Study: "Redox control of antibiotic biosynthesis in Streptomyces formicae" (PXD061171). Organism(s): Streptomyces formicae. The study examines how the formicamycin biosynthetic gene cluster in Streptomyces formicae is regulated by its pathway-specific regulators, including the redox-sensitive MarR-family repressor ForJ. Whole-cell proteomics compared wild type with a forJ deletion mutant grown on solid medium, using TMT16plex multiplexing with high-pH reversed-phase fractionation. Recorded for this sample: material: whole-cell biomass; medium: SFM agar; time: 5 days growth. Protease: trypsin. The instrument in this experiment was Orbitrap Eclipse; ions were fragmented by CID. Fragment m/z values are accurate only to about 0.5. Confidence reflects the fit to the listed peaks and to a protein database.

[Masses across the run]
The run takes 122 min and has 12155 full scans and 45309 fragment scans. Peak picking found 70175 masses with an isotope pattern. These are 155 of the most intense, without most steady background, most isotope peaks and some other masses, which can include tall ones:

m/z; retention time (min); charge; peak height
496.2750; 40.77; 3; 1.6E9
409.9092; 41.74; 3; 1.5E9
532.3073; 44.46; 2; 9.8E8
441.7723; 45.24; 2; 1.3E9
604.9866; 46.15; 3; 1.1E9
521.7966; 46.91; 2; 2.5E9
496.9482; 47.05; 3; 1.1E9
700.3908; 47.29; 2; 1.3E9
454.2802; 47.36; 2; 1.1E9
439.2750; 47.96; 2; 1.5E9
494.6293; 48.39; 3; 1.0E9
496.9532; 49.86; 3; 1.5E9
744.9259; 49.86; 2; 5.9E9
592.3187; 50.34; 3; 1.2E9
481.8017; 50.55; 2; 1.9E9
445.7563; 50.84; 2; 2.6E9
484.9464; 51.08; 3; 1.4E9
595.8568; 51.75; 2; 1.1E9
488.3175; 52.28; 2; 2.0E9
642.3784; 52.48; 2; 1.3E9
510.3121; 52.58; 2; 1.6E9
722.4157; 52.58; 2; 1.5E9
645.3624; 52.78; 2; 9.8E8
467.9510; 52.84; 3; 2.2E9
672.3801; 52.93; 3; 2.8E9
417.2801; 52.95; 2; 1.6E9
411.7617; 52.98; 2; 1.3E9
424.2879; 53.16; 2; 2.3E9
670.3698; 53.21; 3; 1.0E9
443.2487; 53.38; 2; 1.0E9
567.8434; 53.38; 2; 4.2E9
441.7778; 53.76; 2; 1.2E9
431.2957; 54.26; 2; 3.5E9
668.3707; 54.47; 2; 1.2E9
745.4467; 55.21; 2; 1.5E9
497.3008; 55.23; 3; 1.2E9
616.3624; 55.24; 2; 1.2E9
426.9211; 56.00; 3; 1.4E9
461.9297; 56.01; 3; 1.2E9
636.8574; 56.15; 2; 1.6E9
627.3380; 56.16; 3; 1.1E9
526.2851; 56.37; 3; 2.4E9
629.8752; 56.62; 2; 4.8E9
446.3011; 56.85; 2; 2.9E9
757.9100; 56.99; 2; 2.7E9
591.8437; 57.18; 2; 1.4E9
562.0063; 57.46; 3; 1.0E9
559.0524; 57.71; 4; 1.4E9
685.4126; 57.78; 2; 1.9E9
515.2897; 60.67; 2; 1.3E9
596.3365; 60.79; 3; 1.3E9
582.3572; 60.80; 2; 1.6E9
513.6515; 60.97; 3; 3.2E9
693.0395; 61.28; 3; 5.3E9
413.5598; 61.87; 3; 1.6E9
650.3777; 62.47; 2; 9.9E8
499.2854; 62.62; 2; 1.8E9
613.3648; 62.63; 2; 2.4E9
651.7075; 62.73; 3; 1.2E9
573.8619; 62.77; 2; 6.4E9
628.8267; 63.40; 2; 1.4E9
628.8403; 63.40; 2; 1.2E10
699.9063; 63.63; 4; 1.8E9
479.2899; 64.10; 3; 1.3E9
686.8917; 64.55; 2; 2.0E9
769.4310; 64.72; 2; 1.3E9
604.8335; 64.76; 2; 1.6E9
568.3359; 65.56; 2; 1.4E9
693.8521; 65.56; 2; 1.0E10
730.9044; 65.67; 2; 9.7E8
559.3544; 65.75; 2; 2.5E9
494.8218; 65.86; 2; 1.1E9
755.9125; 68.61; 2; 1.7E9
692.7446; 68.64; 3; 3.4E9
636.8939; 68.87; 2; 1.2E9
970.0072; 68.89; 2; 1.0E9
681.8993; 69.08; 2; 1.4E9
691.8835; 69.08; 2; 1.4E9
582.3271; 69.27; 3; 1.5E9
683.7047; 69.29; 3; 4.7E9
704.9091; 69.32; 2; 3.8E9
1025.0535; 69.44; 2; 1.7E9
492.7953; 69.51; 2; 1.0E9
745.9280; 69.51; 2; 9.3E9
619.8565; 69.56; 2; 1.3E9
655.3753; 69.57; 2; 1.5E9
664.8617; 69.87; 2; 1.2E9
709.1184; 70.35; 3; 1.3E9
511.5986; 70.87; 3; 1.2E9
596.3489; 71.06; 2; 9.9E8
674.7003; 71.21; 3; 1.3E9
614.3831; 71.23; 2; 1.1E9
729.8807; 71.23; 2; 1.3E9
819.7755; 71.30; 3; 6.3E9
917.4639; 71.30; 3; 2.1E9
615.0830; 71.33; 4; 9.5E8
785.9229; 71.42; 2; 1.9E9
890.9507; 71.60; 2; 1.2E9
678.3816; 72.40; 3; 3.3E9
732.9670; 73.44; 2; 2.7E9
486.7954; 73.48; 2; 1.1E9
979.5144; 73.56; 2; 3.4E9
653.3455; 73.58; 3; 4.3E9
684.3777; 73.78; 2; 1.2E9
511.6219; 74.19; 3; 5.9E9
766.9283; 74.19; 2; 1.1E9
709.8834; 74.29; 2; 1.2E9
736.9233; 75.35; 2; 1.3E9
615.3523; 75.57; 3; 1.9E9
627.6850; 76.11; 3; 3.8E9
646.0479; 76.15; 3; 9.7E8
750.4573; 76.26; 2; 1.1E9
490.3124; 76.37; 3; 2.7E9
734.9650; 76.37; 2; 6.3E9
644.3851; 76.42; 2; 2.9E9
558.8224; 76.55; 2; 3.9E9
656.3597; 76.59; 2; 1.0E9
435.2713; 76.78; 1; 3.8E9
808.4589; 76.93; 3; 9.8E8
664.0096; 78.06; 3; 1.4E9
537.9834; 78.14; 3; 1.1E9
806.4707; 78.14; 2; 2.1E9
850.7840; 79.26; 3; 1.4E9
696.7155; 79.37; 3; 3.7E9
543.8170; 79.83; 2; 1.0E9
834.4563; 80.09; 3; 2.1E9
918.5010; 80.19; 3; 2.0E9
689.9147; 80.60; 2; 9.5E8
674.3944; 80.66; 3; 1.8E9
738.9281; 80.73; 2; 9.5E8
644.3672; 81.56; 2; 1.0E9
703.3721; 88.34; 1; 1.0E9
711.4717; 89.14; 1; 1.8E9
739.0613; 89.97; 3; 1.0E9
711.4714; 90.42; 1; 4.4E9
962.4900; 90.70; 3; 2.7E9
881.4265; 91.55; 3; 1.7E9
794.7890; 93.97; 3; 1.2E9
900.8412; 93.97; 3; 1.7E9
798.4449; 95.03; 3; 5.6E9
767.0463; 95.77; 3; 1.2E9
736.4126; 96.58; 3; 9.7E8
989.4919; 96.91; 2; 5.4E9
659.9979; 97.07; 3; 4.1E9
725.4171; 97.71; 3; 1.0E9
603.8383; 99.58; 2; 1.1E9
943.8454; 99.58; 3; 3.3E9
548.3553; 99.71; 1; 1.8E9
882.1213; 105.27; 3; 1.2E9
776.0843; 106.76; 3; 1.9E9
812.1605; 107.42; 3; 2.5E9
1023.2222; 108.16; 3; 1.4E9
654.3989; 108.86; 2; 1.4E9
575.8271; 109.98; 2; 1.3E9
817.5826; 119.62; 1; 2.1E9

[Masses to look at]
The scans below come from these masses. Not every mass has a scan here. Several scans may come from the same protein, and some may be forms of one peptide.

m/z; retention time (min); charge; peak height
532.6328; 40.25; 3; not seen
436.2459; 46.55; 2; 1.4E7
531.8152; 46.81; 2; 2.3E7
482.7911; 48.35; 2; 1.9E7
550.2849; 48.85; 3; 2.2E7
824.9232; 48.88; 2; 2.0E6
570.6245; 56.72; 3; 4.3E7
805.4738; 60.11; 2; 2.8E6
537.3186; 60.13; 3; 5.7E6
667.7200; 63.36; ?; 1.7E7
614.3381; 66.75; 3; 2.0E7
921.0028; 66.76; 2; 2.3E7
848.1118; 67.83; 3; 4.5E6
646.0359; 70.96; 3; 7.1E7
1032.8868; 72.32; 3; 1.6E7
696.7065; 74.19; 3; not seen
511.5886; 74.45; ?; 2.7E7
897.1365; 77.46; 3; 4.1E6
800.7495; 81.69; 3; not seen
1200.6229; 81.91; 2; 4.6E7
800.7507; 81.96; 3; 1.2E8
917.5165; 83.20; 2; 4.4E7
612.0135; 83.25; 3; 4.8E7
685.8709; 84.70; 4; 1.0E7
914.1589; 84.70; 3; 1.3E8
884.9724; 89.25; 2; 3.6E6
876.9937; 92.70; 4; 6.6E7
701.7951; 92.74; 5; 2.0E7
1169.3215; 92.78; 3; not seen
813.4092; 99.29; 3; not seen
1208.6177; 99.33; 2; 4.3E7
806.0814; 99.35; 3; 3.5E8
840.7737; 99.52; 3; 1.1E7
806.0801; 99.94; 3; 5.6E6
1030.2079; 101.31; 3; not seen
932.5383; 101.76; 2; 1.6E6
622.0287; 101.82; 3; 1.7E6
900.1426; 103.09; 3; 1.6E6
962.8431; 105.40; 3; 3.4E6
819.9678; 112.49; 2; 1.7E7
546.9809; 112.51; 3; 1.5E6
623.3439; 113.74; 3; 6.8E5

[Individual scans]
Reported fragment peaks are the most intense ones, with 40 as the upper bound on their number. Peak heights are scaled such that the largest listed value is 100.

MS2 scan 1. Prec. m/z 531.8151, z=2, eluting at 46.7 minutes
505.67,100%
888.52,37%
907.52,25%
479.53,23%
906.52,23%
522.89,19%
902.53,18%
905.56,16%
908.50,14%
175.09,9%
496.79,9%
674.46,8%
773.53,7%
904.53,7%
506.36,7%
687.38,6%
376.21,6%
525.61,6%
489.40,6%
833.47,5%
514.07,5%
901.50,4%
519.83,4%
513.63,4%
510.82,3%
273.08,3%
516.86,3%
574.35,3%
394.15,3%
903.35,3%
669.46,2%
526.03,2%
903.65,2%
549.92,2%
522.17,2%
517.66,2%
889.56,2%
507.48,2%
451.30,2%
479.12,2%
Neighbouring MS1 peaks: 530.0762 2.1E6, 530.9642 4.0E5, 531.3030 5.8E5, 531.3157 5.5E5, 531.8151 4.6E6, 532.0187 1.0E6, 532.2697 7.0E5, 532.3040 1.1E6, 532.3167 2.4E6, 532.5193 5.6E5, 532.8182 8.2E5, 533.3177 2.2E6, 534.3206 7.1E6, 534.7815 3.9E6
Leading candidate: [TMTpro]-ALGQVDR
Assignment confidence: 0.99
Annotated peaks: {"175.09": "y1", "273.08": "y2-NH3", "376.21": "b1", "489.40": "b2", "522.89": "precursor-H2O++", "574.35": "y5", "669.46": "y6-H2O", "674.46": "b4", "687.38": "y6", "773.53": "b5", "888.52": "b6", "889.56": "b6 isotope"}

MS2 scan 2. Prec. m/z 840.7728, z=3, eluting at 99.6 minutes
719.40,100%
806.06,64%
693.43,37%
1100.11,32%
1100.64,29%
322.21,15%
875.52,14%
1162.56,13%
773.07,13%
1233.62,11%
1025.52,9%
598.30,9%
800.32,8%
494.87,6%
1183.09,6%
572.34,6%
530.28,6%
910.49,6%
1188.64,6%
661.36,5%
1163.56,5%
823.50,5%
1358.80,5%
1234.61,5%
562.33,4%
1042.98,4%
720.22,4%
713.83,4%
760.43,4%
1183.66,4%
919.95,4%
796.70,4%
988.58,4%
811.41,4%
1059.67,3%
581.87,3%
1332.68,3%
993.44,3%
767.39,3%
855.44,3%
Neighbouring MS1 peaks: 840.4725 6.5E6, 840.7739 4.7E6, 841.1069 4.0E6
Leading candidate: [TMTpro]-AADVVDLAEVAHDVQFVN[Deamidated]FR
Assignment confidence: 0.65
Other contenders: [TMTpro]-AADVVDLAEVAHDVQ[Deamidated]FVNFR (0.30)
Same sequence; the site is what is uncertain.
Annotated peaks (first sequence): {"322.21": "y2", "562.33": "b3", "661.36": "b4", "760.43": "b5", "806.06": "b13++", "811.41": "y6", "823.50": "y14++", "855.44": "b14++", "875.52": "b6", "910.49": "y7", "988.58": "b7", "1025.52": "y8", "1059.67": "b8", "1100.11": "b18++", "1162.56": "y9", "1163.56": "y9 isotope", "1188.64": "b9", "1233.62": "y10", "1234.61": "y10 isotope", "1332.68": "y11", "1358.80": "b11"}

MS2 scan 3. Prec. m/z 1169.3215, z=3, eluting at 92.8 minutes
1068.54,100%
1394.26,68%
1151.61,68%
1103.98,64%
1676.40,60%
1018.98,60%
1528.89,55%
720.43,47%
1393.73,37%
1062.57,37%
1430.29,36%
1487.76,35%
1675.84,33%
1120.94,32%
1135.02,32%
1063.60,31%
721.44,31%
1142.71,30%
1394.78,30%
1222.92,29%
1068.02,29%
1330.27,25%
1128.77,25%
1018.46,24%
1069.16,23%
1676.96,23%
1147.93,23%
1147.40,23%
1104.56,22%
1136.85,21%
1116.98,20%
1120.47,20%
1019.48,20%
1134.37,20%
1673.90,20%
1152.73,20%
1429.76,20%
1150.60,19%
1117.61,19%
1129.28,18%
Leading candidate: [TMTpro]-LDDTVVDSGPTLIGQIWTHK[TMTpro]PGDK[TMTpro] with an M+1 precursor
Assignment confidence: 0.25
Other contenders: [TMTpro]-LDDTVVDSGPTLIGQ[Deamidated]IWTHK[TMTpro]PGDK[TMTpro] (0.25)
Deamidation and a 13C precursor both add about 1 Da.
Annotated peaks (first sequence): {"720.43": "y4", "1018.98": "b23+++", "1062.57": "b7", "1063.60": "b7 isotope", "1150.60": "y15++", "1393.73": "b20++", "1429.76": "y21++"}

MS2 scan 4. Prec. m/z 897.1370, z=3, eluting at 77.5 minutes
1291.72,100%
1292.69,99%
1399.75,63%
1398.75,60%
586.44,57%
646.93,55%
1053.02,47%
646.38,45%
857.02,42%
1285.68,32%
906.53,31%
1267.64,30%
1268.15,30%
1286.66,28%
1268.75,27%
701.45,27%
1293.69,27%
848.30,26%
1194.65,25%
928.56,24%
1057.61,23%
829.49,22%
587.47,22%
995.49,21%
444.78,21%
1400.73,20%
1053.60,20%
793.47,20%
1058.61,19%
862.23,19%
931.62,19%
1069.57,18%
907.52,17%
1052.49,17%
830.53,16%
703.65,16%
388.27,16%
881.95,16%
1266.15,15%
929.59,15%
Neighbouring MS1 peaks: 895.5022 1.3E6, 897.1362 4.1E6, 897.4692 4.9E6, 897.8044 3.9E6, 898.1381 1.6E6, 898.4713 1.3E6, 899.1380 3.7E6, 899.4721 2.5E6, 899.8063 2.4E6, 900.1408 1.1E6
Leading candidate: [TMTpro]-VC[Carbamidomethyl]QTLYSEIPHEVQDALVQR
Assignment confidence: 0.99
Annotated peaks: {"586.44": "y5", "587.47": "y5 isotope", "646.38": "y11++", "701.45": "y6", "793.47": "b4", "829.49": "y7", "906.53": "b5", "907.52": "b5 isotope", "928.56": "y8", "929.59": "y8 isotope", "995.49": "b14++", "1053.02": "b15++", "1057.61": "y9", "1058.61": "y9 isotope", "1069.57": "b6", "1194.65": "y10", "1267.64": "b8-H2O", "1285.68": "b8", "1286.66": "b8 isotope", "1291.72": "y11", "1292.69": "y11 isotope", "1398.75": "b9", "1399.75": "b9 isotope"}

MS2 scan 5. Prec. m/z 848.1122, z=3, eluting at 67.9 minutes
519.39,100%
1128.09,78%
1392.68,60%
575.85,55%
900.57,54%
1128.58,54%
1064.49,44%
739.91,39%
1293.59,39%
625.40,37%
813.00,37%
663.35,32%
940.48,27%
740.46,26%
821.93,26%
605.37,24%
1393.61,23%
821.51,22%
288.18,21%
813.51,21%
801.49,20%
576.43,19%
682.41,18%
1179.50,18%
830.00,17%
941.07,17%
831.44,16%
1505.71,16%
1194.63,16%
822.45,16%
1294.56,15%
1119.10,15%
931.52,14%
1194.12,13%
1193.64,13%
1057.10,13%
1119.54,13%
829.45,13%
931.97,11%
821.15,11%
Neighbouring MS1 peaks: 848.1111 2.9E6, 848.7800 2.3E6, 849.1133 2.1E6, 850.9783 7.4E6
Leading candidate: [TMTpro]-AAGTPVVHIVNDGGEGTPYDIR
Assignment confidence: 0.99
Annotated peaks: {"288.18": "y2", "519.39": "b8++", "575.85": "b9++", "605.37": "b4", "625.40": "b10++", "663.35": "y5", "682.41": "b11++", "739.91": "b12++", "801.49": "b6", "813.00": "y15-H2O++", "821.51": "y7", "821.93": "y15++", "900.57": "b7", "931.52": "b17-H2O++", "940.48": "b17++", "1064.49": "y10", "1119.10": "b20-H2O++", "1128.09": "b20++", "1179.50": "y11", "1293.59": "y12", "1294.56": "y12 isotope", "1392.68": "y13", "1393.61": "y13 isotope", "1505.71": "y14"}

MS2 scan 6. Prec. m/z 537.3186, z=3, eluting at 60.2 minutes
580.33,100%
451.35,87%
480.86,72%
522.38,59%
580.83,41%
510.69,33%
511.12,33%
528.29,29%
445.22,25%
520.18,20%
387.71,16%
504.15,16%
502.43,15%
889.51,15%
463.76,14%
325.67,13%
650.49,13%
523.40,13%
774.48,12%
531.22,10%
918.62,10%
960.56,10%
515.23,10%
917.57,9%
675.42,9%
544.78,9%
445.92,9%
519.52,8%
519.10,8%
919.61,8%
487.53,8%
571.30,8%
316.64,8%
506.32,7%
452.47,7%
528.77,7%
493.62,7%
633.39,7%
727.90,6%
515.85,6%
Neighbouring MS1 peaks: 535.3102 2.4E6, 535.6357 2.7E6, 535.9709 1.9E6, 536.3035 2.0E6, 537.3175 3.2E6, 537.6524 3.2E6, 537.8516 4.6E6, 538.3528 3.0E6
Leading candidate: [TMTpro]-AALDVDAQAK[TMTpro]
Assignment confidence: 0.99
Annotated peaks: {"325.67": "y3++", "387.71": "b5++", "445.22": "b6++", "451.35": "y1", "452.47": "y1 isotope", "480.86": "b7++", "522.38": "y2", "523.40": "y2 isotope", "544.78": "b8++", "571.30": "b9-H2O++", "580.33": "b9++", "633.39": "y3-NH3", "650.49": "y3", "675.42": "b4", "774.48": "b5", "889.51": "b6", "917.57": "y6-H2O", "960.56": "b7"}

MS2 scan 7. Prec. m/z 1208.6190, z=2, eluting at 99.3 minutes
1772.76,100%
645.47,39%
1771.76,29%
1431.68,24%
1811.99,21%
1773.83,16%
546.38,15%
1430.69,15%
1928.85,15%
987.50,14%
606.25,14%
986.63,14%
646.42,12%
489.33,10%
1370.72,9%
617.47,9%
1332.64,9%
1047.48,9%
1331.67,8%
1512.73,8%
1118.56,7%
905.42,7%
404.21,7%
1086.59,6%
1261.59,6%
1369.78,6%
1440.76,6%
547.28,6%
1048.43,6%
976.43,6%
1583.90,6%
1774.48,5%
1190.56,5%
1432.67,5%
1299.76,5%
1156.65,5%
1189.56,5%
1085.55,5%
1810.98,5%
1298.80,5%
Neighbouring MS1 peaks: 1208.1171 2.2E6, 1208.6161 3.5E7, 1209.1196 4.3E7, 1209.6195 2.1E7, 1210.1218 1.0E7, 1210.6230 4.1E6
Leading candidate: [TMTpro]-ALGVPEDVAAAAAAALDSDGDGR
Assignment confidence: 0.99
Annotated peaks: {"404.21": "y4", "489.33": "b2", "546.38": "b3", "547.28": "b3 isotope", "606.25": "y6", "617.47": "a4", "645.47": "b4", "646.42": "b4 isotope", "905.42": "y9", "976.43": "y10", "986.63": "b7", "1047.48": "y11", "1048.43": "y11 isotope", "1085.55": "b8", "1118.56": "y12", "1156.65": "b9", "1189.56": "y13", "1298.80": "b11", "1331.67": "y15", "1369.78": "b12", "1430.69": "y16", "1440.76": "b13", "1771.76": "y19", "1810.98": "b17"}

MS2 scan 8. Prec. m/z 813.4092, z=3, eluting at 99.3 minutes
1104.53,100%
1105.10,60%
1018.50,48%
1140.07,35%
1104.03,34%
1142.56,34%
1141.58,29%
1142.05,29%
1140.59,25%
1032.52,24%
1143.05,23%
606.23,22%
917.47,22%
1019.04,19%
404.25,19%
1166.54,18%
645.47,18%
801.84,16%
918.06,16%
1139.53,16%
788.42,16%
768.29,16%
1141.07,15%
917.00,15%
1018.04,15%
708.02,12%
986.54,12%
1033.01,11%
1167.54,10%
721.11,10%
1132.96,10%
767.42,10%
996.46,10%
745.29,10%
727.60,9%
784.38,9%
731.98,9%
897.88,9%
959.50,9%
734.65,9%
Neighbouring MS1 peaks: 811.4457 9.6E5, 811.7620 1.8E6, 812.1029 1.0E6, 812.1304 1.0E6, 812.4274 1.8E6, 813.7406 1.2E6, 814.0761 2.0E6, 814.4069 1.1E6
Leading candidate: not identified

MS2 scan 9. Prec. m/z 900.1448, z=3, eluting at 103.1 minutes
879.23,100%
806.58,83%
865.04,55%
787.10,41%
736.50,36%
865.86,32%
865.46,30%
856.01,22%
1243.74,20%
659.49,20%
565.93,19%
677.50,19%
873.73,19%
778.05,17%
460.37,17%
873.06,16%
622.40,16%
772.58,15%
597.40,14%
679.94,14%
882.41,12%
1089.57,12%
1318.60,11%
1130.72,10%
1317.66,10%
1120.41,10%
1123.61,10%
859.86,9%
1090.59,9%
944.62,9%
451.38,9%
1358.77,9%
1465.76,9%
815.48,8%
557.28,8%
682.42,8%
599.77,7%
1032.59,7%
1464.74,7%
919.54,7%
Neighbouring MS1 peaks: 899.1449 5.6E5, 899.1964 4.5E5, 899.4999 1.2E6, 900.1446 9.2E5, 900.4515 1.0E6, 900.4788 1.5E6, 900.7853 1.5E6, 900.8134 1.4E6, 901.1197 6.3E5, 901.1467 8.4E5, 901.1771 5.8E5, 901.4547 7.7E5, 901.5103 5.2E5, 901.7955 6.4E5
Leading candidate: [TMTpro]-APSVIM[Oxidation]LTTFDLDDYVHTALR
Assignment confidence: 0.90
Annotated peaks: {"460.37": "y4", "597.40": "y5", "659.49": "b4 or y11++", "682.42": "b10-H2O++", "772.58": "b5", "919.54": "b6", "1032.59": "b7", "1089.57": "y9", "1090.59": "y9 isotope", "1120.41": "b17++", "1317.66": "y11", "1464.74": "y12"}

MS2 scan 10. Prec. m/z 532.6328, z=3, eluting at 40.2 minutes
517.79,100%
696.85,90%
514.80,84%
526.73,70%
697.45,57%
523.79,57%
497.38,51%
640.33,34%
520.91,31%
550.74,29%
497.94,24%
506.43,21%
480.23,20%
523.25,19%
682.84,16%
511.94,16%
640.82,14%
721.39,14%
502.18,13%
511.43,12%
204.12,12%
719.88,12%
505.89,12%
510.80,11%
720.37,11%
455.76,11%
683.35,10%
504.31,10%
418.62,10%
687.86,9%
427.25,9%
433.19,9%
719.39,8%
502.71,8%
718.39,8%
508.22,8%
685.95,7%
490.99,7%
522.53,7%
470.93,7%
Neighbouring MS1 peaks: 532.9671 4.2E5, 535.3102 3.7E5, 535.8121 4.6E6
Leading candidate: unidentified

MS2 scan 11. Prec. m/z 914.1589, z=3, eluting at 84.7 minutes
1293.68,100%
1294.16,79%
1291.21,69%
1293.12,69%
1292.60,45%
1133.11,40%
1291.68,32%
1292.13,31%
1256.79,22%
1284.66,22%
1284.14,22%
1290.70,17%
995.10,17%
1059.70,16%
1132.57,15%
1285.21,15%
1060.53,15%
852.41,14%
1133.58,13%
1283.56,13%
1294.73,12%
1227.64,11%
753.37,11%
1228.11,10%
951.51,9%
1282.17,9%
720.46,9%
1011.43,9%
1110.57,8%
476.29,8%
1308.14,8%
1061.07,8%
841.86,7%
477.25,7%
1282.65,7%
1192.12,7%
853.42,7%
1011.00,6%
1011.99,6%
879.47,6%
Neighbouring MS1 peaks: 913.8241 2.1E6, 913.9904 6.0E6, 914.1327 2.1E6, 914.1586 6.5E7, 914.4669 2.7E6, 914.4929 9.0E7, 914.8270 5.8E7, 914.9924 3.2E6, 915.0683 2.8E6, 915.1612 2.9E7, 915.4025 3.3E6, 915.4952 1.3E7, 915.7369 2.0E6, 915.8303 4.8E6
Leading candidate: [TMTpro]-GDFEVVASGGTSGGRPLEVVYALR
Assignment confidence: 0.90
Annotated peaks: {"476.29": "b6++", "720.46": "y6", "753.37": "b4", "841.86": "b15++", "852.41": "b5", "853.42": "b5 isotope", "951.51": "b6", "1011.43": "b18++", "1059.70": "y9", "1110.57": "b20++", "1132.57": "y22++", "1284.14": "b23++"}

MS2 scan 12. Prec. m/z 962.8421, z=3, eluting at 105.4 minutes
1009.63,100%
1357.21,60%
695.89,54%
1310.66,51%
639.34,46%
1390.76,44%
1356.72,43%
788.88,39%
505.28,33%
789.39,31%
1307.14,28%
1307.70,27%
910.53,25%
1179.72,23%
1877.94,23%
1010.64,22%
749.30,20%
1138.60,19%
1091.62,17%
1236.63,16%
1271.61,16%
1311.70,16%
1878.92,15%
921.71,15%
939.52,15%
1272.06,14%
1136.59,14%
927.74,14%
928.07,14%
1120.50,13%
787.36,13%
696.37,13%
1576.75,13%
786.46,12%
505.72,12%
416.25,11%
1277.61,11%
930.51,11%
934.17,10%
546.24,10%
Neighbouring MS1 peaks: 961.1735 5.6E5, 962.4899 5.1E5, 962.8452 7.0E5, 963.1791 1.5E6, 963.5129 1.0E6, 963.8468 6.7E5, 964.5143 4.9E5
Leading candidate: [TMTpro]-TATASELIDALWGDEPPSQALAAVR
Assignment confidence: 0.90
Annotated peaks: {"416.25": "y4", "505.28": "y10++", "639.34": "b10++", "695.89": "b11++", "749.30": "y14++", "788.88": "b12++", "930.51": "b15-H2O++", "939.52": "b15++", "1009.63": "y10", "1010.64": "y10 isotope", "1091.62": "b8", "1138.60": "y11", "1179.72": "b20++", "1236.63": "y12-NH3 or b21++", "1271.61": "b22++", "1277.61": "b10", "1307.14": "b23++", "1310.66": "y13", "1311.70": "y13 isotope", "1356.72": "b24++", "1390.76": "b11", "1576.75": "b12", "1877.94": "b15", "1878.92": "b15 isotope"}

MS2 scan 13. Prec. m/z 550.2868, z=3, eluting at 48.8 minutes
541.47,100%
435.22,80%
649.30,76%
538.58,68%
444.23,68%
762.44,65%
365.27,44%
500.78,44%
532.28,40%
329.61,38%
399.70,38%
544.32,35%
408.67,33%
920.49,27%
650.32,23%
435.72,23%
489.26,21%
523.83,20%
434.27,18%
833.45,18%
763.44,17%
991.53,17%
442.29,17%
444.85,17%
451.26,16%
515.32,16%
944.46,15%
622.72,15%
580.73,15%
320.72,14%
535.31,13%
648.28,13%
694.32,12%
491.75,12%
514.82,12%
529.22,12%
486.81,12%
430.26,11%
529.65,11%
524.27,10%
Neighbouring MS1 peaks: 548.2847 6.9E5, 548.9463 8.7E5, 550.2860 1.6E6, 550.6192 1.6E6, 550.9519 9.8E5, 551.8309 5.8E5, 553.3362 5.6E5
Leading candidate: [TMTpro]-HSEASALC[Carbamidomethyl]NLSR
Assignment confidence: 0.99
Annotated peaks: {"329.61": "b3++", "365.27": "b4++", "435.22": "b6-H2O++", "442.29": "b1", "444.23": "b6++", "489.26": "y4", "491.75": "b7-H2O++", "500.78": "b7++", "529.22": "b2", "544.32": "precursor-H2O+++", "580.73": "b8++", "649.30": "y5", "650.32": "y5 isotope", "694.32": "b10++", "762.44": "y6", "763.44": "y6 isotope", "833.45": "y7", "920.49": "y8", "991.53": "y9"}

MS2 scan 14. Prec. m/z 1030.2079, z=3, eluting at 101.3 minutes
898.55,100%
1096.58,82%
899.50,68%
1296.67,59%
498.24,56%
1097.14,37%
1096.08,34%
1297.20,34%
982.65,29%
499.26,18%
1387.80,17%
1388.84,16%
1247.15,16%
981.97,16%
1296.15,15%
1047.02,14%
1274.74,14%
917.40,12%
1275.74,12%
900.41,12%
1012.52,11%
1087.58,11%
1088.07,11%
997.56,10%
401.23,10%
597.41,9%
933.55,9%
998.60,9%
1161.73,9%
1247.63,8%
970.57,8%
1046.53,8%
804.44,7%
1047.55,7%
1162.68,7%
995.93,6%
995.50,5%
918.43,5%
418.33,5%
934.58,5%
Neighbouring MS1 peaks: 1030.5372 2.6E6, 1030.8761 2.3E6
Leading candidate: [TMTpro]-LSEEGIDLLLSDSTNAEVPGFVPPER
Assignment confidence: 0.90
Annotated peaks: {"401.23": "y3", "418.33": "b1", "498.24": "y4", "499.26": "y4 isotope", "597.41": "y5", "898.55": "y8", "899.50": "y8 isotope", "933.55": "b6", "934.58": "b6 isotope", "981.97": "b16++", "997.56": "y9", "1012.52": "y19-NH3++ or y19-H2O++", "1047.02": "b17++", "1096.08": "b18++", "1161.73": "b8", "1162.68": "b8 isotope", "1274.74": "b9", "1275.74": "b9 isotope", "1296.67": "b22++", "1387.80": "b10", "1388.84": "b10 isotope"}

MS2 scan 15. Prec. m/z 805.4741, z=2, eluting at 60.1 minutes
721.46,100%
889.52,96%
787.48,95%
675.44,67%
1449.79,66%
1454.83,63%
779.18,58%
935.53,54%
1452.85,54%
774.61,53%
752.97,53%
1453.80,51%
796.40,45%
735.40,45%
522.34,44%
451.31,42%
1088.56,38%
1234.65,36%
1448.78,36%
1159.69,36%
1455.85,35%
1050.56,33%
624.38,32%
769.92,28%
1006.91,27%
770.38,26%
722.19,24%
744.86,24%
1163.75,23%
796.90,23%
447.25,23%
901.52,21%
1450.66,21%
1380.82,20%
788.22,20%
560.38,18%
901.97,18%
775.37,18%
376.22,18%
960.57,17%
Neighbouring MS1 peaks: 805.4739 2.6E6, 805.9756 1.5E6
Same neutral mass as scan 6, at another charge and at about the same time. Recurring here: scan 6's b4, b6, b7, y1 and y2.
Leading candidate: [TMTpro]-AALDVDAQAK[TMTpro]
Assignment confidence: 0.99
Annotated peaks: {"376.22": "b1", "447.25": "b2", "451.31": "y1", "522.34": "y2", "560.38": "b3", "675.44": "b4", "721.46": "y4", "796.40": "precursor-H2O++", "889.52": "b6", "935.53": "y6", "960.57": "b7", "1050.56": "y7", "1088.56": "b8", "1159.69": "b9", "1163.75": "y8", "1234.65": "y9"}

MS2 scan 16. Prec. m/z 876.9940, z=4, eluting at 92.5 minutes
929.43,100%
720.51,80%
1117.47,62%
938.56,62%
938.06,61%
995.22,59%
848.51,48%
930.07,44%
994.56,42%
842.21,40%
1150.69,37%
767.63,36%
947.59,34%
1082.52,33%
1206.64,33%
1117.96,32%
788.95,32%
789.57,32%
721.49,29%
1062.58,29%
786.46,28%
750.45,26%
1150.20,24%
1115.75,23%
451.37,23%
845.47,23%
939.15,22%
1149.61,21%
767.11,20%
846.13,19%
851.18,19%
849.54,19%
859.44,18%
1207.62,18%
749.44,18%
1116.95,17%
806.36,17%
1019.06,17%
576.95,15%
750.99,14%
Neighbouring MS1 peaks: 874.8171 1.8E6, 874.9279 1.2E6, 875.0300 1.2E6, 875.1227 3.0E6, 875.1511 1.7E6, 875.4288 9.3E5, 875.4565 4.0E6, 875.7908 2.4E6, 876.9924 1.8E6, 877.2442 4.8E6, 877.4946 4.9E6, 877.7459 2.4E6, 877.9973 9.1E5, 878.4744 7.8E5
Leading candidate: [TMTpro]-LDDTVVDSGPTLIGQIWTHK[TMTpro]PGDK[TMTpro]
Assignment confidence: 0.99
Annotated peaks: {"451.37": "y1", "576.95": "y5++", "720.51": "y4", "749.44": "b4", "750.45": "b12-H2O++", "786.46": "y16+++", "788.95": "y8++", "845.47": "y9++", "848.51": "b5", "849.54": "b5 isotope", "938.06": "y11++", "947.59": "b6", "994.56": "y12++", "1019.06": "b23+++", "1062.58": "b7", "1149.61": "b8", "1150.20": "y15++", "1206.64": "b9", "1207.62": "b9 isotope"}

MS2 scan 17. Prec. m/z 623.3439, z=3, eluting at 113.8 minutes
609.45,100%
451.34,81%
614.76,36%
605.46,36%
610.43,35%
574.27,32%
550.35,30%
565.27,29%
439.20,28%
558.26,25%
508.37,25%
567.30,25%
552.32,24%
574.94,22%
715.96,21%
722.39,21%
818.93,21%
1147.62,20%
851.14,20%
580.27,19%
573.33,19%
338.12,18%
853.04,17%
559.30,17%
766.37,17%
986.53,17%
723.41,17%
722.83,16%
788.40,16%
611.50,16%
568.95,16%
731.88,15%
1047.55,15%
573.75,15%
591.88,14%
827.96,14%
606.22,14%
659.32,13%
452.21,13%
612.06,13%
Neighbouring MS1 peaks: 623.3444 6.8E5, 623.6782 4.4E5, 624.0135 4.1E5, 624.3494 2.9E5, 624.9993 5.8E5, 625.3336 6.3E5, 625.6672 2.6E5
Leading candidate: TITLFAAVDDVLGLTYR
Assignment confidence: 0.90
Annotated peaks: {"338.12": "y2", "439.20": "y3", "552.32": "y4", "558.26": "b5-H2O", "574.27": "b11++", "609.45": "y5", "610.43": "y5 isotope", "659.32": "b13++", "722.39": "y6", "766.37": "b15++", "1047.55": "b10"}

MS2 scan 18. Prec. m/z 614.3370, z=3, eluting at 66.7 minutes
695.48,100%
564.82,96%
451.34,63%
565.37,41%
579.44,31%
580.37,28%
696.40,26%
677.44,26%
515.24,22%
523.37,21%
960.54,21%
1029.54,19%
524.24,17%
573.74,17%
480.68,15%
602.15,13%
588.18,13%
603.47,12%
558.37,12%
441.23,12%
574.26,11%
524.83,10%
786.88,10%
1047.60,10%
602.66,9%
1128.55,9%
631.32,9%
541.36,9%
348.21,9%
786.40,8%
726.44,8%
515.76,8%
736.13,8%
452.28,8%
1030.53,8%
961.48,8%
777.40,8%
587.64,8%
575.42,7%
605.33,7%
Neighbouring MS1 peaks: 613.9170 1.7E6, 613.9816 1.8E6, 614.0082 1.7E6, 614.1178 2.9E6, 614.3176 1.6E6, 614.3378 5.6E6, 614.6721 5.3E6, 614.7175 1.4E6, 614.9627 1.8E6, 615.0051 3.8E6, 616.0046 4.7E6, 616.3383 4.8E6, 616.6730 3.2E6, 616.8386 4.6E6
Leading candidate: [TMTpro]-M[Oxidation]ENHGRTMLK[TMTpro]
Assignment confidence: 0.90
Other contenders: [TMTpro]-MENHGRTM[Oxidation]LK[TMTpro] (0.10)
Same sequence; the site is what is uncertain.
Annotated peaks (first sequence): {"348.21": "y3++ or b3++", "451.34": "y1", "523.37": "b6++", "573.74": "b7++ or y7++", "677.44": "b3-H2O or y3-H2O"}

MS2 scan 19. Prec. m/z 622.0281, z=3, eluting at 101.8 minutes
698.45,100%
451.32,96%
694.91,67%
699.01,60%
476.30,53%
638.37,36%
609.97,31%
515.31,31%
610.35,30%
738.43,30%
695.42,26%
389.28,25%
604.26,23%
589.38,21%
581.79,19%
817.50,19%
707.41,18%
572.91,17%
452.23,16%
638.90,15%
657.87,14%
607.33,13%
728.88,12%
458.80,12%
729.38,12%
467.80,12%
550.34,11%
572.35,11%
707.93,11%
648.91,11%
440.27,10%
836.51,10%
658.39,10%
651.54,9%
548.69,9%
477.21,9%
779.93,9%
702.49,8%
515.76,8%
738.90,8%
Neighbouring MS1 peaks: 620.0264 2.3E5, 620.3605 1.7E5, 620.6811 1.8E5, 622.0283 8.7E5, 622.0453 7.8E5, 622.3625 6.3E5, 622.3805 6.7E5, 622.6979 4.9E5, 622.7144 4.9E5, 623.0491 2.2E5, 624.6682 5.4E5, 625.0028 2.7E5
Leading candidate: [TMTpro]-AGIDTATLDLLSTLR
Assignment confidence: 0.90
Annotated peaks: {"389.28": "y3", "467.80": "b7++", "476.30": "y4", "477.21": "y4 isotope", "515.31": "b8-H2O++", "581.79": "b9++", "589.38": "y5", "638.37": "b10++", "694.91": "b11++", "702.49": "y6", "738.43": "b12++", "817.50": "y7"}

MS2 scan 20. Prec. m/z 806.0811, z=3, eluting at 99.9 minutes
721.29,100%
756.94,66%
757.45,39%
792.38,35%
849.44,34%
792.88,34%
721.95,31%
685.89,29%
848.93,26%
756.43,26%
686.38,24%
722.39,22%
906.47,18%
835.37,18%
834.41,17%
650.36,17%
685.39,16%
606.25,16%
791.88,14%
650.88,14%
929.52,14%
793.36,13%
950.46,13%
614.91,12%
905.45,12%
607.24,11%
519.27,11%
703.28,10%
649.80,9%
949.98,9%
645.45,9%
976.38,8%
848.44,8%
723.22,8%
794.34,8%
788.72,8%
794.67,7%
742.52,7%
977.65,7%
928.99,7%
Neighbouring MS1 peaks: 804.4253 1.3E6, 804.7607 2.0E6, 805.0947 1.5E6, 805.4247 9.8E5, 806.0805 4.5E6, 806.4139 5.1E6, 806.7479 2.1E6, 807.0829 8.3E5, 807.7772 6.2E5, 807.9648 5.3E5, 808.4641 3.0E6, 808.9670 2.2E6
Same neutral mass as scan 7, in a different charge state. Recurring here: that scan's b4, y6, y9 and y10.
Leading candidate: [TMTpro]-ALGVPEDVAAAAAAALDSDGDGR
Assignment confidence: 0.90
Annotated peaks: {"519.27": "y5", "606.25": "y6", "645.45": "b4", "649.80": "b11++", "685.39": "b12++", "703.28": "y7-H2O", "721.29": "y7", "742.52": "b5", "756.43": "b14++", "792.38": "b15++", "834.41": "y8", "848.44": "b16++", "905.45": "y9", "976.38": "y10"}

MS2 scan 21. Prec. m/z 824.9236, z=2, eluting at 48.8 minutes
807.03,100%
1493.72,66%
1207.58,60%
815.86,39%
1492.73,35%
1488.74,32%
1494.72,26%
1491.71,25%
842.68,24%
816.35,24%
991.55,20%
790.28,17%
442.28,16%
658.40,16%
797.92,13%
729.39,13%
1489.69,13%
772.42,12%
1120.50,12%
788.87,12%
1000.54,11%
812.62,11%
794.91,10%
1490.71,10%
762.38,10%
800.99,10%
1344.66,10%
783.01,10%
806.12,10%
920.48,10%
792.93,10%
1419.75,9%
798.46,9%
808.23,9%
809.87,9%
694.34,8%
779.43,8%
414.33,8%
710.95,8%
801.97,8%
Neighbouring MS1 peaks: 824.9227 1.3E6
The same neutral mass as scan 13, in a different charge state and at about the same time. Recurring here: that scan's b1, b10++, y6, y8 and y9.
Leading candidate: [TMTpro]-HSEASALC[Carbamidomethyl]NLSR
Assignment confidence: 0.99
Annotated peaks: {"414.33": "a1", "442.28": "b1", "658.40": "b3", "694.34": "b10++", "729.39": "b4", "762.38": "y6", "798.46": "b5-H2O", "815.86": "precursor-H2O++", "920.48": "y8", "991.55": "y9", "1000.54": "b7", "1120.50": "y10", "1207.58": "y11"}

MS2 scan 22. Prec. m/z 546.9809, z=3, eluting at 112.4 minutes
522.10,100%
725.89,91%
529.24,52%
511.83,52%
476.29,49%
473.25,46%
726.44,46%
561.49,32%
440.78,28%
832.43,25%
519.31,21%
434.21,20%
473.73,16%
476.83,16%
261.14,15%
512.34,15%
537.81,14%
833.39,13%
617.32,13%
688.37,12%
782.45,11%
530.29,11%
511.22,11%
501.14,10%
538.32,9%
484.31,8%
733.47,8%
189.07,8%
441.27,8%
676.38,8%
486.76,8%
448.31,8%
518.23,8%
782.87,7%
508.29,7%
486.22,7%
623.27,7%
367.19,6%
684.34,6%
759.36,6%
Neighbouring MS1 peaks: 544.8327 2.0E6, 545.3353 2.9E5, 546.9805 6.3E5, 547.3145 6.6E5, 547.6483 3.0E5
Leading candidate: [TMTpro]-TITLFAAVDDVLG
Assignment confidence: 0.90
Annotated peaks: {"189.07": "y2", "476.29": "b6++", "511.83": "b7++", "518.23": "y5", "519.31": "b2", "561.49": "b8++", "617.32": "y6", "676.38": "b10++", "688.37": "y7", "725.89": "b11++", "733.47": "b4", "759.36": "y8", "782.45": "b12++"}

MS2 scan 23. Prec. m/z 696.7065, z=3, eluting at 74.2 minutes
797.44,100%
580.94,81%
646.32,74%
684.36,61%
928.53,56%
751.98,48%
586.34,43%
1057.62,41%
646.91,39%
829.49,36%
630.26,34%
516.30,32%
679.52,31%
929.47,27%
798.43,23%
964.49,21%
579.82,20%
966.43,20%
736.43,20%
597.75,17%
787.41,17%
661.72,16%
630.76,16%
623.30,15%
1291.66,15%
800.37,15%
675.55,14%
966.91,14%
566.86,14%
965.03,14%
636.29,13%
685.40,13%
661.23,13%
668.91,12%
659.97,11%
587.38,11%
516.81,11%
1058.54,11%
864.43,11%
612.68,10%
Against scan 4, the neutral mass is about 601.29 Da lighter. Shared peaks include that scan's y5, y7, y8, y9, y11 and y11++. Shifted by that mass, divided by the ion's charge: scan 4's b8 to 684.36 (b3 here), b9 to 797.44 (b4 here), b15++ to 751.98 (b10++ here).
Leading candidate: [TMTpro]-YSEIPHEVQDALVQR
Assignment confidence: 0.99
Annotated peaks: {"516.30": "b6++", "580.94": "b7++", "586.34": "y5", "587.38": "y5 isotope", "597.75": "y10++", "630.26": "b8++", "646.32": "y11++", "684.36": "b3", "685.40": "b3 isotope", "751.98": "b10++", "787.41": "b11++", "797.44": "b4", "798.43": "b4 isotope", "829.49": "y7", "928.53": "y8", "929.47": "y8 isotope", "1057.62": "y9", "1058.54": "y9 isotope", "1291.66": "y11"}

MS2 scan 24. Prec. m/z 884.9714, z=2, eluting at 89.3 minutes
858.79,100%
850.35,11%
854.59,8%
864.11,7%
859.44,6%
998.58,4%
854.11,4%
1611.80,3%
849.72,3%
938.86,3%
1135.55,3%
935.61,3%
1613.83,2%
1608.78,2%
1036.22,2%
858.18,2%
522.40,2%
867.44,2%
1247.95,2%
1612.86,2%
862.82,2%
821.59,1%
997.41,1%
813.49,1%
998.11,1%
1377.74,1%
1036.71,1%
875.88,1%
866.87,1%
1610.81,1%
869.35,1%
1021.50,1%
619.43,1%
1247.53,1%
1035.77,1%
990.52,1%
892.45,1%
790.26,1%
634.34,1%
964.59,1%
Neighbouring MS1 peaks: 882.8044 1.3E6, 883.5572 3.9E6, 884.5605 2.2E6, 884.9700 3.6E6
Leading candidate: [TMTpro]-SLENELGAELFSR
Assignment confidence: 0.90
Annotated peaks: {"849.72": "a5", "859.44": "b5-H2O", "1135.55": "y10"}

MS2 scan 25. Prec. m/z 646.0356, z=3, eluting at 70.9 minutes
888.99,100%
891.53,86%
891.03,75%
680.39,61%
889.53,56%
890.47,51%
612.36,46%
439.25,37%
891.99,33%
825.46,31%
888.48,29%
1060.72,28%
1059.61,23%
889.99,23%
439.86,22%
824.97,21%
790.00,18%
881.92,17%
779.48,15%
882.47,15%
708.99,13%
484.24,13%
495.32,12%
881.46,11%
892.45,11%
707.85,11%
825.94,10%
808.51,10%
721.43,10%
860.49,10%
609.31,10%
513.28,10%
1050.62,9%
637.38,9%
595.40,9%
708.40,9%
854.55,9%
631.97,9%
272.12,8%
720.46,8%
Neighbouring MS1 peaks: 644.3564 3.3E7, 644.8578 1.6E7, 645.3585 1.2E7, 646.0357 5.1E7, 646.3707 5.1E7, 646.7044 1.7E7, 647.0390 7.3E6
Against scan 11, this peptide measures about 804.37 Da lighter. Shared peaks include that scan's y6 and y9. Moved by the same mass, divided by the ion's charge: that scan's b15++ to 439.25 (b7++ here), b18++ to 609.31 (b10++ here), b23++ to 881.92 (b15++ here).
Leading candidate: [TMTpro]-GGTSGGRPLEVVYALR
Assignment confidence: 0.75
Annotated peaks: {"439.25": "b7++", "609.31": "b10++", "707.85": "b12++", "708.99": "y13++", "720.46": "y6", "721.43": "b6", "824.97": "b14++", "860.49": "b7-NH3", "881.92": "b15++", "1059.61": "y9"}

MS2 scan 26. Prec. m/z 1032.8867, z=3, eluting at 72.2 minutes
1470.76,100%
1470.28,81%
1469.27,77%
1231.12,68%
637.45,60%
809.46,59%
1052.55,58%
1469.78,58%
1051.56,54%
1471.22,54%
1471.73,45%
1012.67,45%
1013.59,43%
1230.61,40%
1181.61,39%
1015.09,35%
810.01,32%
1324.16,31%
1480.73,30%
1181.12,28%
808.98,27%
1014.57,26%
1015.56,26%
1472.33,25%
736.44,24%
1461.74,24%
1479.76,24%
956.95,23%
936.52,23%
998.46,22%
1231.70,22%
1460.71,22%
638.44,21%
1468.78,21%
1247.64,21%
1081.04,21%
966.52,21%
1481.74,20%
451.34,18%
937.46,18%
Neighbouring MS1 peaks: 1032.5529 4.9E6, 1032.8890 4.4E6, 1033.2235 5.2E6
Leading candidate: unassigned

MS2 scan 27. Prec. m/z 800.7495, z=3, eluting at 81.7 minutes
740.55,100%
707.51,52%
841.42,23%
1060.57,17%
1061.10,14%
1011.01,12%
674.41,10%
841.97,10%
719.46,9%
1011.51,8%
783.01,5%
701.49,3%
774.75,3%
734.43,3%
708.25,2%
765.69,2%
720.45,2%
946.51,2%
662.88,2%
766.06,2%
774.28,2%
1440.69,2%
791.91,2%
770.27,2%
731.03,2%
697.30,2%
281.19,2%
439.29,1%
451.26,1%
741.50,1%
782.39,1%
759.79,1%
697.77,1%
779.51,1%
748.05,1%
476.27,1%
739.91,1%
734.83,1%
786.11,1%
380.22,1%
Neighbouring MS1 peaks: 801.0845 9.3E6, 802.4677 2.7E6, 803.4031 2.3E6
Leading candidate: [TMTpro]-GDFEVVASGGTSGGRPLEVVY
Assignment confidence: 0.90
Annotated peaks: {"662.88": "b11++", "701.49": "y6-H2O", "707.51": "b19+++", "719.46": "y6", "720.45": "y6 isotope", "740.55": "b20+++", "774.75": "y16++", "841.42": "b15++", "946.51": "b17++", "1011.01": "b18++ or y20-H2O++", "1060.57": "b19++"}

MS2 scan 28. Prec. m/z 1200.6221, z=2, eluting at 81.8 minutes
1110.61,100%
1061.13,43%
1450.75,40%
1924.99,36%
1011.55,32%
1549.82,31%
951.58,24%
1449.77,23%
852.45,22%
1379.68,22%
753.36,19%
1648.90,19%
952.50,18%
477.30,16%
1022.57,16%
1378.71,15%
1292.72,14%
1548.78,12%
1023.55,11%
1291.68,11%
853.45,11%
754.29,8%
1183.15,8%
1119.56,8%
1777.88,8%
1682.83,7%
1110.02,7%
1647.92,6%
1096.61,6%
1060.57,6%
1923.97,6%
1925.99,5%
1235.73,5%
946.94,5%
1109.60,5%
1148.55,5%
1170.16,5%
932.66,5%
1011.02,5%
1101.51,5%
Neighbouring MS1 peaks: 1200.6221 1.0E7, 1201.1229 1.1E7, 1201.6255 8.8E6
Against scan 11, the neutral mass is about 340.23 Da lighter. Shared peaks include scan 11's b4, b5 and b6.
Leading candidate: [TMTpro]-GDFEVVASGGTSGGRPLEVVY
Assignment confidence: 0.99
Annotated peaks: {"477.30": "b2", "753.36": "b4", "754.29": "b4 isotope", "852.45": "b5", "853.45": "b5 isotope", "932.66": "y8", "951.58": "b6", "952.50": "b6 isotope", "1022.57": "b7", "1023.55": "b7 isotope", "1060.57": "b19++", "1109.60": "b8", "1110.02": "b20++", "1148.55": "b9-H2O", "1291.68": "y13", "1378.71": "y14", "1449.77": "y15", "1450.75": "b13-H2O", "1548.78": "y16", "1647.92": "y17", "1923.97": "y19"}

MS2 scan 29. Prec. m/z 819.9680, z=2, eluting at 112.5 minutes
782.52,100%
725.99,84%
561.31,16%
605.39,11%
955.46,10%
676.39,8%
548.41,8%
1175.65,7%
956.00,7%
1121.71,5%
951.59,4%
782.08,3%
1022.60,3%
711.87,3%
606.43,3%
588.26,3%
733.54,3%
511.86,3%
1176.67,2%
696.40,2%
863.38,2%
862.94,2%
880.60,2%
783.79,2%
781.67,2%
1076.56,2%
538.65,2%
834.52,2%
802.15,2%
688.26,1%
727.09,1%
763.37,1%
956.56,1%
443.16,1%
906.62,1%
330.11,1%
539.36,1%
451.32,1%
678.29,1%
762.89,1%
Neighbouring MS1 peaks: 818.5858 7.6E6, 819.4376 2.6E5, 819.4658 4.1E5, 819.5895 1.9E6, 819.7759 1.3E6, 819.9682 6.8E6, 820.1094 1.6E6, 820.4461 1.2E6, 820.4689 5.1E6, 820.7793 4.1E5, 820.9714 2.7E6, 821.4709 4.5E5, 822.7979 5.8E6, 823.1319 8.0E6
Leading candidate: [TMTpro]-TITLFAAVDDVLG
Assignment confidence: 0.90
Annotated peaks: {"733.54": "b4", "951.59": "b6", "1022.60": "b7", "1121.71": "b8"}

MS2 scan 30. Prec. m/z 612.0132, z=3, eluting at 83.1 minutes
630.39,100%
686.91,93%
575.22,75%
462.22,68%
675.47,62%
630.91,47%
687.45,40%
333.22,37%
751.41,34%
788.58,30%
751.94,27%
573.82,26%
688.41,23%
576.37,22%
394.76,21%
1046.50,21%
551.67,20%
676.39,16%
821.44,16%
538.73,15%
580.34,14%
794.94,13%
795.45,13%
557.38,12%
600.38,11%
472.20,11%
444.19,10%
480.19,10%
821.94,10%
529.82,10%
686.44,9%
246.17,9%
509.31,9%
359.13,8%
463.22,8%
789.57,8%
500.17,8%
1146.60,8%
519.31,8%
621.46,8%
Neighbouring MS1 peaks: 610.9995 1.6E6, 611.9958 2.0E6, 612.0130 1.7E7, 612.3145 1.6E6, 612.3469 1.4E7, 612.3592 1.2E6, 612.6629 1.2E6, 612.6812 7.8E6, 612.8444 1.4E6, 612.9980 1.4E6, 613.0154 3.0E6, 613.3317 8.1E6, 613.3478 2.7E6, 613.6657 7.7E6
Leading candidate: [TMTpro]-TIGVIDDQLLESAR
Assignment confidence: 0.99
Annotated peaks: {"246.17": "y2", "333.22": "y3", "394.76": "b5++", "444.19": "y4-H2O", "462.22": "y4", "463.22": "y4 isotope", "519.31": "b2", "557.38": "y5-H2O", "573.82": "b8++", "575.22": "y5", "580.34": "y10++", "675.47": "b4", "676.39": "b4 isotope", "686.91": "b10++", "688.41": "y6", "751.41": "b11++", "788.58": "b5", "789.57": "b5 isotope", "794.94": "b12++", "821.44": "b13-H2O++", "1046.50": "y9", "1146.60": "b8"}

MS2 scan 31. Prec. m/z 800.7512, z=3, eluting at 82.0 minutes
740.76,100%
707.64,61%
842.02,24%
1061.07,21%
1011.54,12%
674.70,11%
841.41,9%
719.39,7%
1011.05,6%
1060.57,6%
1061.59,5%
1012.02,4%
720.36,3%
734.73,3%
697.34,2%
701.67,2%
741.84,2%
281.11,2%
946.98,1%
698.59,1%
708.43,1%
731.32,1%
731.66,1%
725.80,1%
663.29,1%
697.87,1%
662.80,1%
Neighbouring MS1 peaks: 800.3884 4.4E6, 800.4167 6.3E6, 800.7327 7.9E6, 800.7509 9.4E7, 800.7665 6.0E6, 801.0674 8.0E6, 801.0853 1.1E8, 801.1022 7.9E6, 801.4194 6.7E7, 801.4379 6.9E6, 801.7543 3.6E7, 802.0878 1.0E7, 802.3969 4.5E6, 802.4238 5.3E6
Same precursor as scan 27 and at about the same time. Recurring here: scan 27's b15++, b19++ and y6.
Leading candidate: [TMTpro]-GDFEVVASGGTSGGRPLEVVY
Assignment confidence: 0.90
Annotated peaks: {"697.34": "b12-H2O++", "719.39": "y6", "720.36": "y6 isotope", "734.73": "b13++", "841.41": "b15++", "1060.57": "b19++"}

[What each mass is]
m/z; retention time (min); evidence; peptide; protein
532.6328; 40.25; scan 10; unassigned; -
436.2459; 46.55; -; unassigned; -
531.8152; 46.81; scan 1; [TMTpro]-ALGQVDR; OmpR/PhoB-type domain-containing protein (A0A291QA76)
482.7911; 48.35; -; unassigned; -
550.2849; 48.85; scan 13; [TMTpro]-HSEASALC[Carbamidomethyl]NLSR; OmpR/PhoB-type domain-containing protein (A0A291QA76)
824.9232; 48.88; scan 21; [TMTpro]-HSEASALC[Carbamidomethyl]NLSR; OmpR/PhoB-type domain-containing protein (A0A291QA76)
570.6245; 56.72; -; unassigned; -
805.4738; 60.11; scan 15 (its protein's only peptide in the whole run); [TMTpro]-AALDVDAQAK[TMTpro]; hemA (rests on one peptide)
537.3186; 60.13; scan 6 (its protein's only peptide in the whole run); [TMTpro]-AALDVDAQAK[TMTpro]; hemA (rests on one peptide)
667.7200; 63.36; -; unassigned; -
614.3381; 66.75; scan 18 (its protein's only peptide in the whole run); [TMTpro]-M[Oxidation]ENHGRTMLK[TMTpro] (site uncertain); AIM24 family protein (A0ABY3WN10) (rests on one peptide)
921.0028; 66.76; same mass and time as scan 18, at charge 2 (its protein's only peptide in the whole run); [TMTpro]-M[Oxidation]ENHGRTMLK[TMTpro] (site uncertain); AIM24 family protein (A0ABY3WN10) (rests on one peptide)
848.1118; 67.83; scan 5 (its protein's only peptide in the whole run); [TMTpro]-AAGTPVVHIVNDGGEGTPYDIR; Isochorismatase (A0A291Q2Q0) (rests on one peptide)
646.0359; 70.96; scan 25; [TMTpro]-GGTSGGRPLEVVYALR (uncertain); Uncharacterized protein (A0A291QJ05), if the peptide is right
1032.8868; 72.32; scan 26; unassigned; -
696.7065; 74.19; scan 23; [TMTpro]-YSEIPHEVQDALVQR; Uncharacterized protein (A0A291QJ05)
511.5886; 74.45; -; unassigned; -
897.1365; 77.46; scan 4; [TMTpro]-VC[Carbamidomethyl]QTLYSEIPHEVQDALVQR; Uncharacterized protein (A0A291QJ05)
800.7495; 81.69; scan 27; [TMTpro]-GDFEVVASGGTSGGRPLEVVY; Uncharacterized protein (A0A291QJ05)
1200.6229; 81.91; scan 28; [TMTpro]-GDFEVVASGGTSGGRPLEVVY; Uncharacterized protein (A0A291QJ05)
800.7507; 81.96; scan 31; [TMTpro]-GDFEVVASGGTSGGRPLEVVY; Uncharacterized protein (A0A291QJ05)
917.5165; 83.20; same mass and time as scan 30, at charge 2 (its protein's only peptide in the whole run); [TMTpro]-TIGVIDDQLLESAR; Membrane protein insertase YidC (A0A291QBY2) (rests on one peptide)
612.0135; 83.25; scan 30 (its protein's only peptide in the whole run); [TMTpro]-TIGVIDDQLLESAR; Membrane protein insertase YidC (A0A291QBY2) (rests on one peptide)
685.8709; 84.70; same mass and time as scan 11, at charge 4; [TMTpro]-GDFEVVASGGTSGGRPLEVVYALR; Uncharacterized protein (A0A291QJ05)
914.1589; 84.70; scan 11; [TMTpro]-GDFEVVASGGTSGGRPLEVVYALR; Uncharacterized protein (A0A291QJ05)
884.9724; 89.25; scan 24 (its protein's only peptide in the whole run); [TMTpro]-SLENELGAELFSR; Putative lysR-family transcriptional regulator (A0A291QLN9) (rests on one peptide)
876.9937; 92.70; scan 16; [TMTpro]-LDDTVVDSGPTLIGQIWTHK[TMTpro]PGDK[TMTpro]; Putative protease (A0A291QBV5)
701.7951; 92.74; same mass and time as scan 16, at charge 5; [TMTpro]-LDDTVVDSGPTLIGQIWTHK[TMTpro]PGDK[TMTpro]; Putative protease (A0A291QBV5)
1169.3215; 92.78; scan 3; [TMTpro]-LDDTVVDSGPTLIGQIWTHK[TMTpro]PGDK[TMTpro] with an M+1 precursor (only a guess); Putative protease (A0A291QBV5), if the peptide is right
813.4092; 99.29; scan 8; unassigned; -
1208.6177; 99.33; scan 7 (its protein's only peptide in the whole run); [TMTpro]-ALGVPEDVAAAAAAALDSDGDGR; Putative calcium binding protein (A0A291QAI0) (rests on one peptide)
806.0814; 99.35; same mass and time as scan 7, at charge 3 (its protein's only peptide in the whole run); [TMTpro]-ALGVPEDVAAAAAAALDSDGDGR; Putative calcium binding protein (A0A291QAI0) (rests on one peptide)
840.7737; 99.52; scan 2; [TMTpro]-AADVVDLAEVAHDVQFVN[Deamidated]FR (site uncertain); Uncharacterized protein (A0A291QJ05)
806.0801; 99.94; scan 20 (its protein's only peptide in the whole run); [TMTpro]-ALGVPEDVAAAAAAALDSDGDGR; Putative calcium binding protein (A0A291QAI0) (rests on one peptide)
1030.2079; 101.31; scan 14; [TMTpro]-LSEEGIDLLLSDSTNAEVPGFVPPER; rnj
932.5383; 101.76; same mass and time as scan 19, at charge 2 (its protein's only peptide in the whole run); [TMTpro]-AGIDTATLDLLSTLR; Transcriptional regulator, MarR family (A0A291Q145) (rests on one peptide)
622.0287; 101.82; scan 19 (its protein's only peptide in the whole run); [TMTpro]-AGIDTATLDLLSTLR; Transcriptional regulator, MarR family (A0A291Q145) (rests on one peptide)
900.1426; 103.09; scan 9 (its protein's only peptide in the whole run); [TMTpro]-APSVIM[Oxidation]LTTFDLDDYVHTALR; Regulatory protein, LuxR:Response regulator receiver (A0A291Q1P5) (rests on one peptide)
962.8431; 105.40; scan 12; [TMTpro]-TATASELIDALWGDEPPSQALAAVR; OmpR/PhoB-type domain-containing protein (A0A291QA76)
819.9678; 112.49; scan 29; [TMTpro]-TITLFAAVDDVLG; Uncharacterized protein (A0A291QJ05)
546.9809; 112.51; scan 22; [TMTpro]-TITLFAAVDDVLG; Uncharacterized protein (A0A291QJ05)
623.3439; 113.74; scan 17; TITLFAAVDDVLGLTYR; Uncharacterized protein (A0A291QJ05)

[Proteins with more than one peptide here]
- Scans 1, 12, 13 and 21: 3 peptides of OmpR/PhoB-type domain-containing protein (KY5_3514, A0A291QA76). These scans cover residues 71-95, 819-830 and 953-959 of its 992 residues.
- Scans 2, 4, 11, 17, 22, 23, 27, 28, 29 and 31: 7 peptides of Uncharacterized protein (KY5_6407c, A0A291QJ05). These scans cover residues 60-79, 142-165, 417-436 and 440-456 of its 525 residues. Scan 25 may belong here too.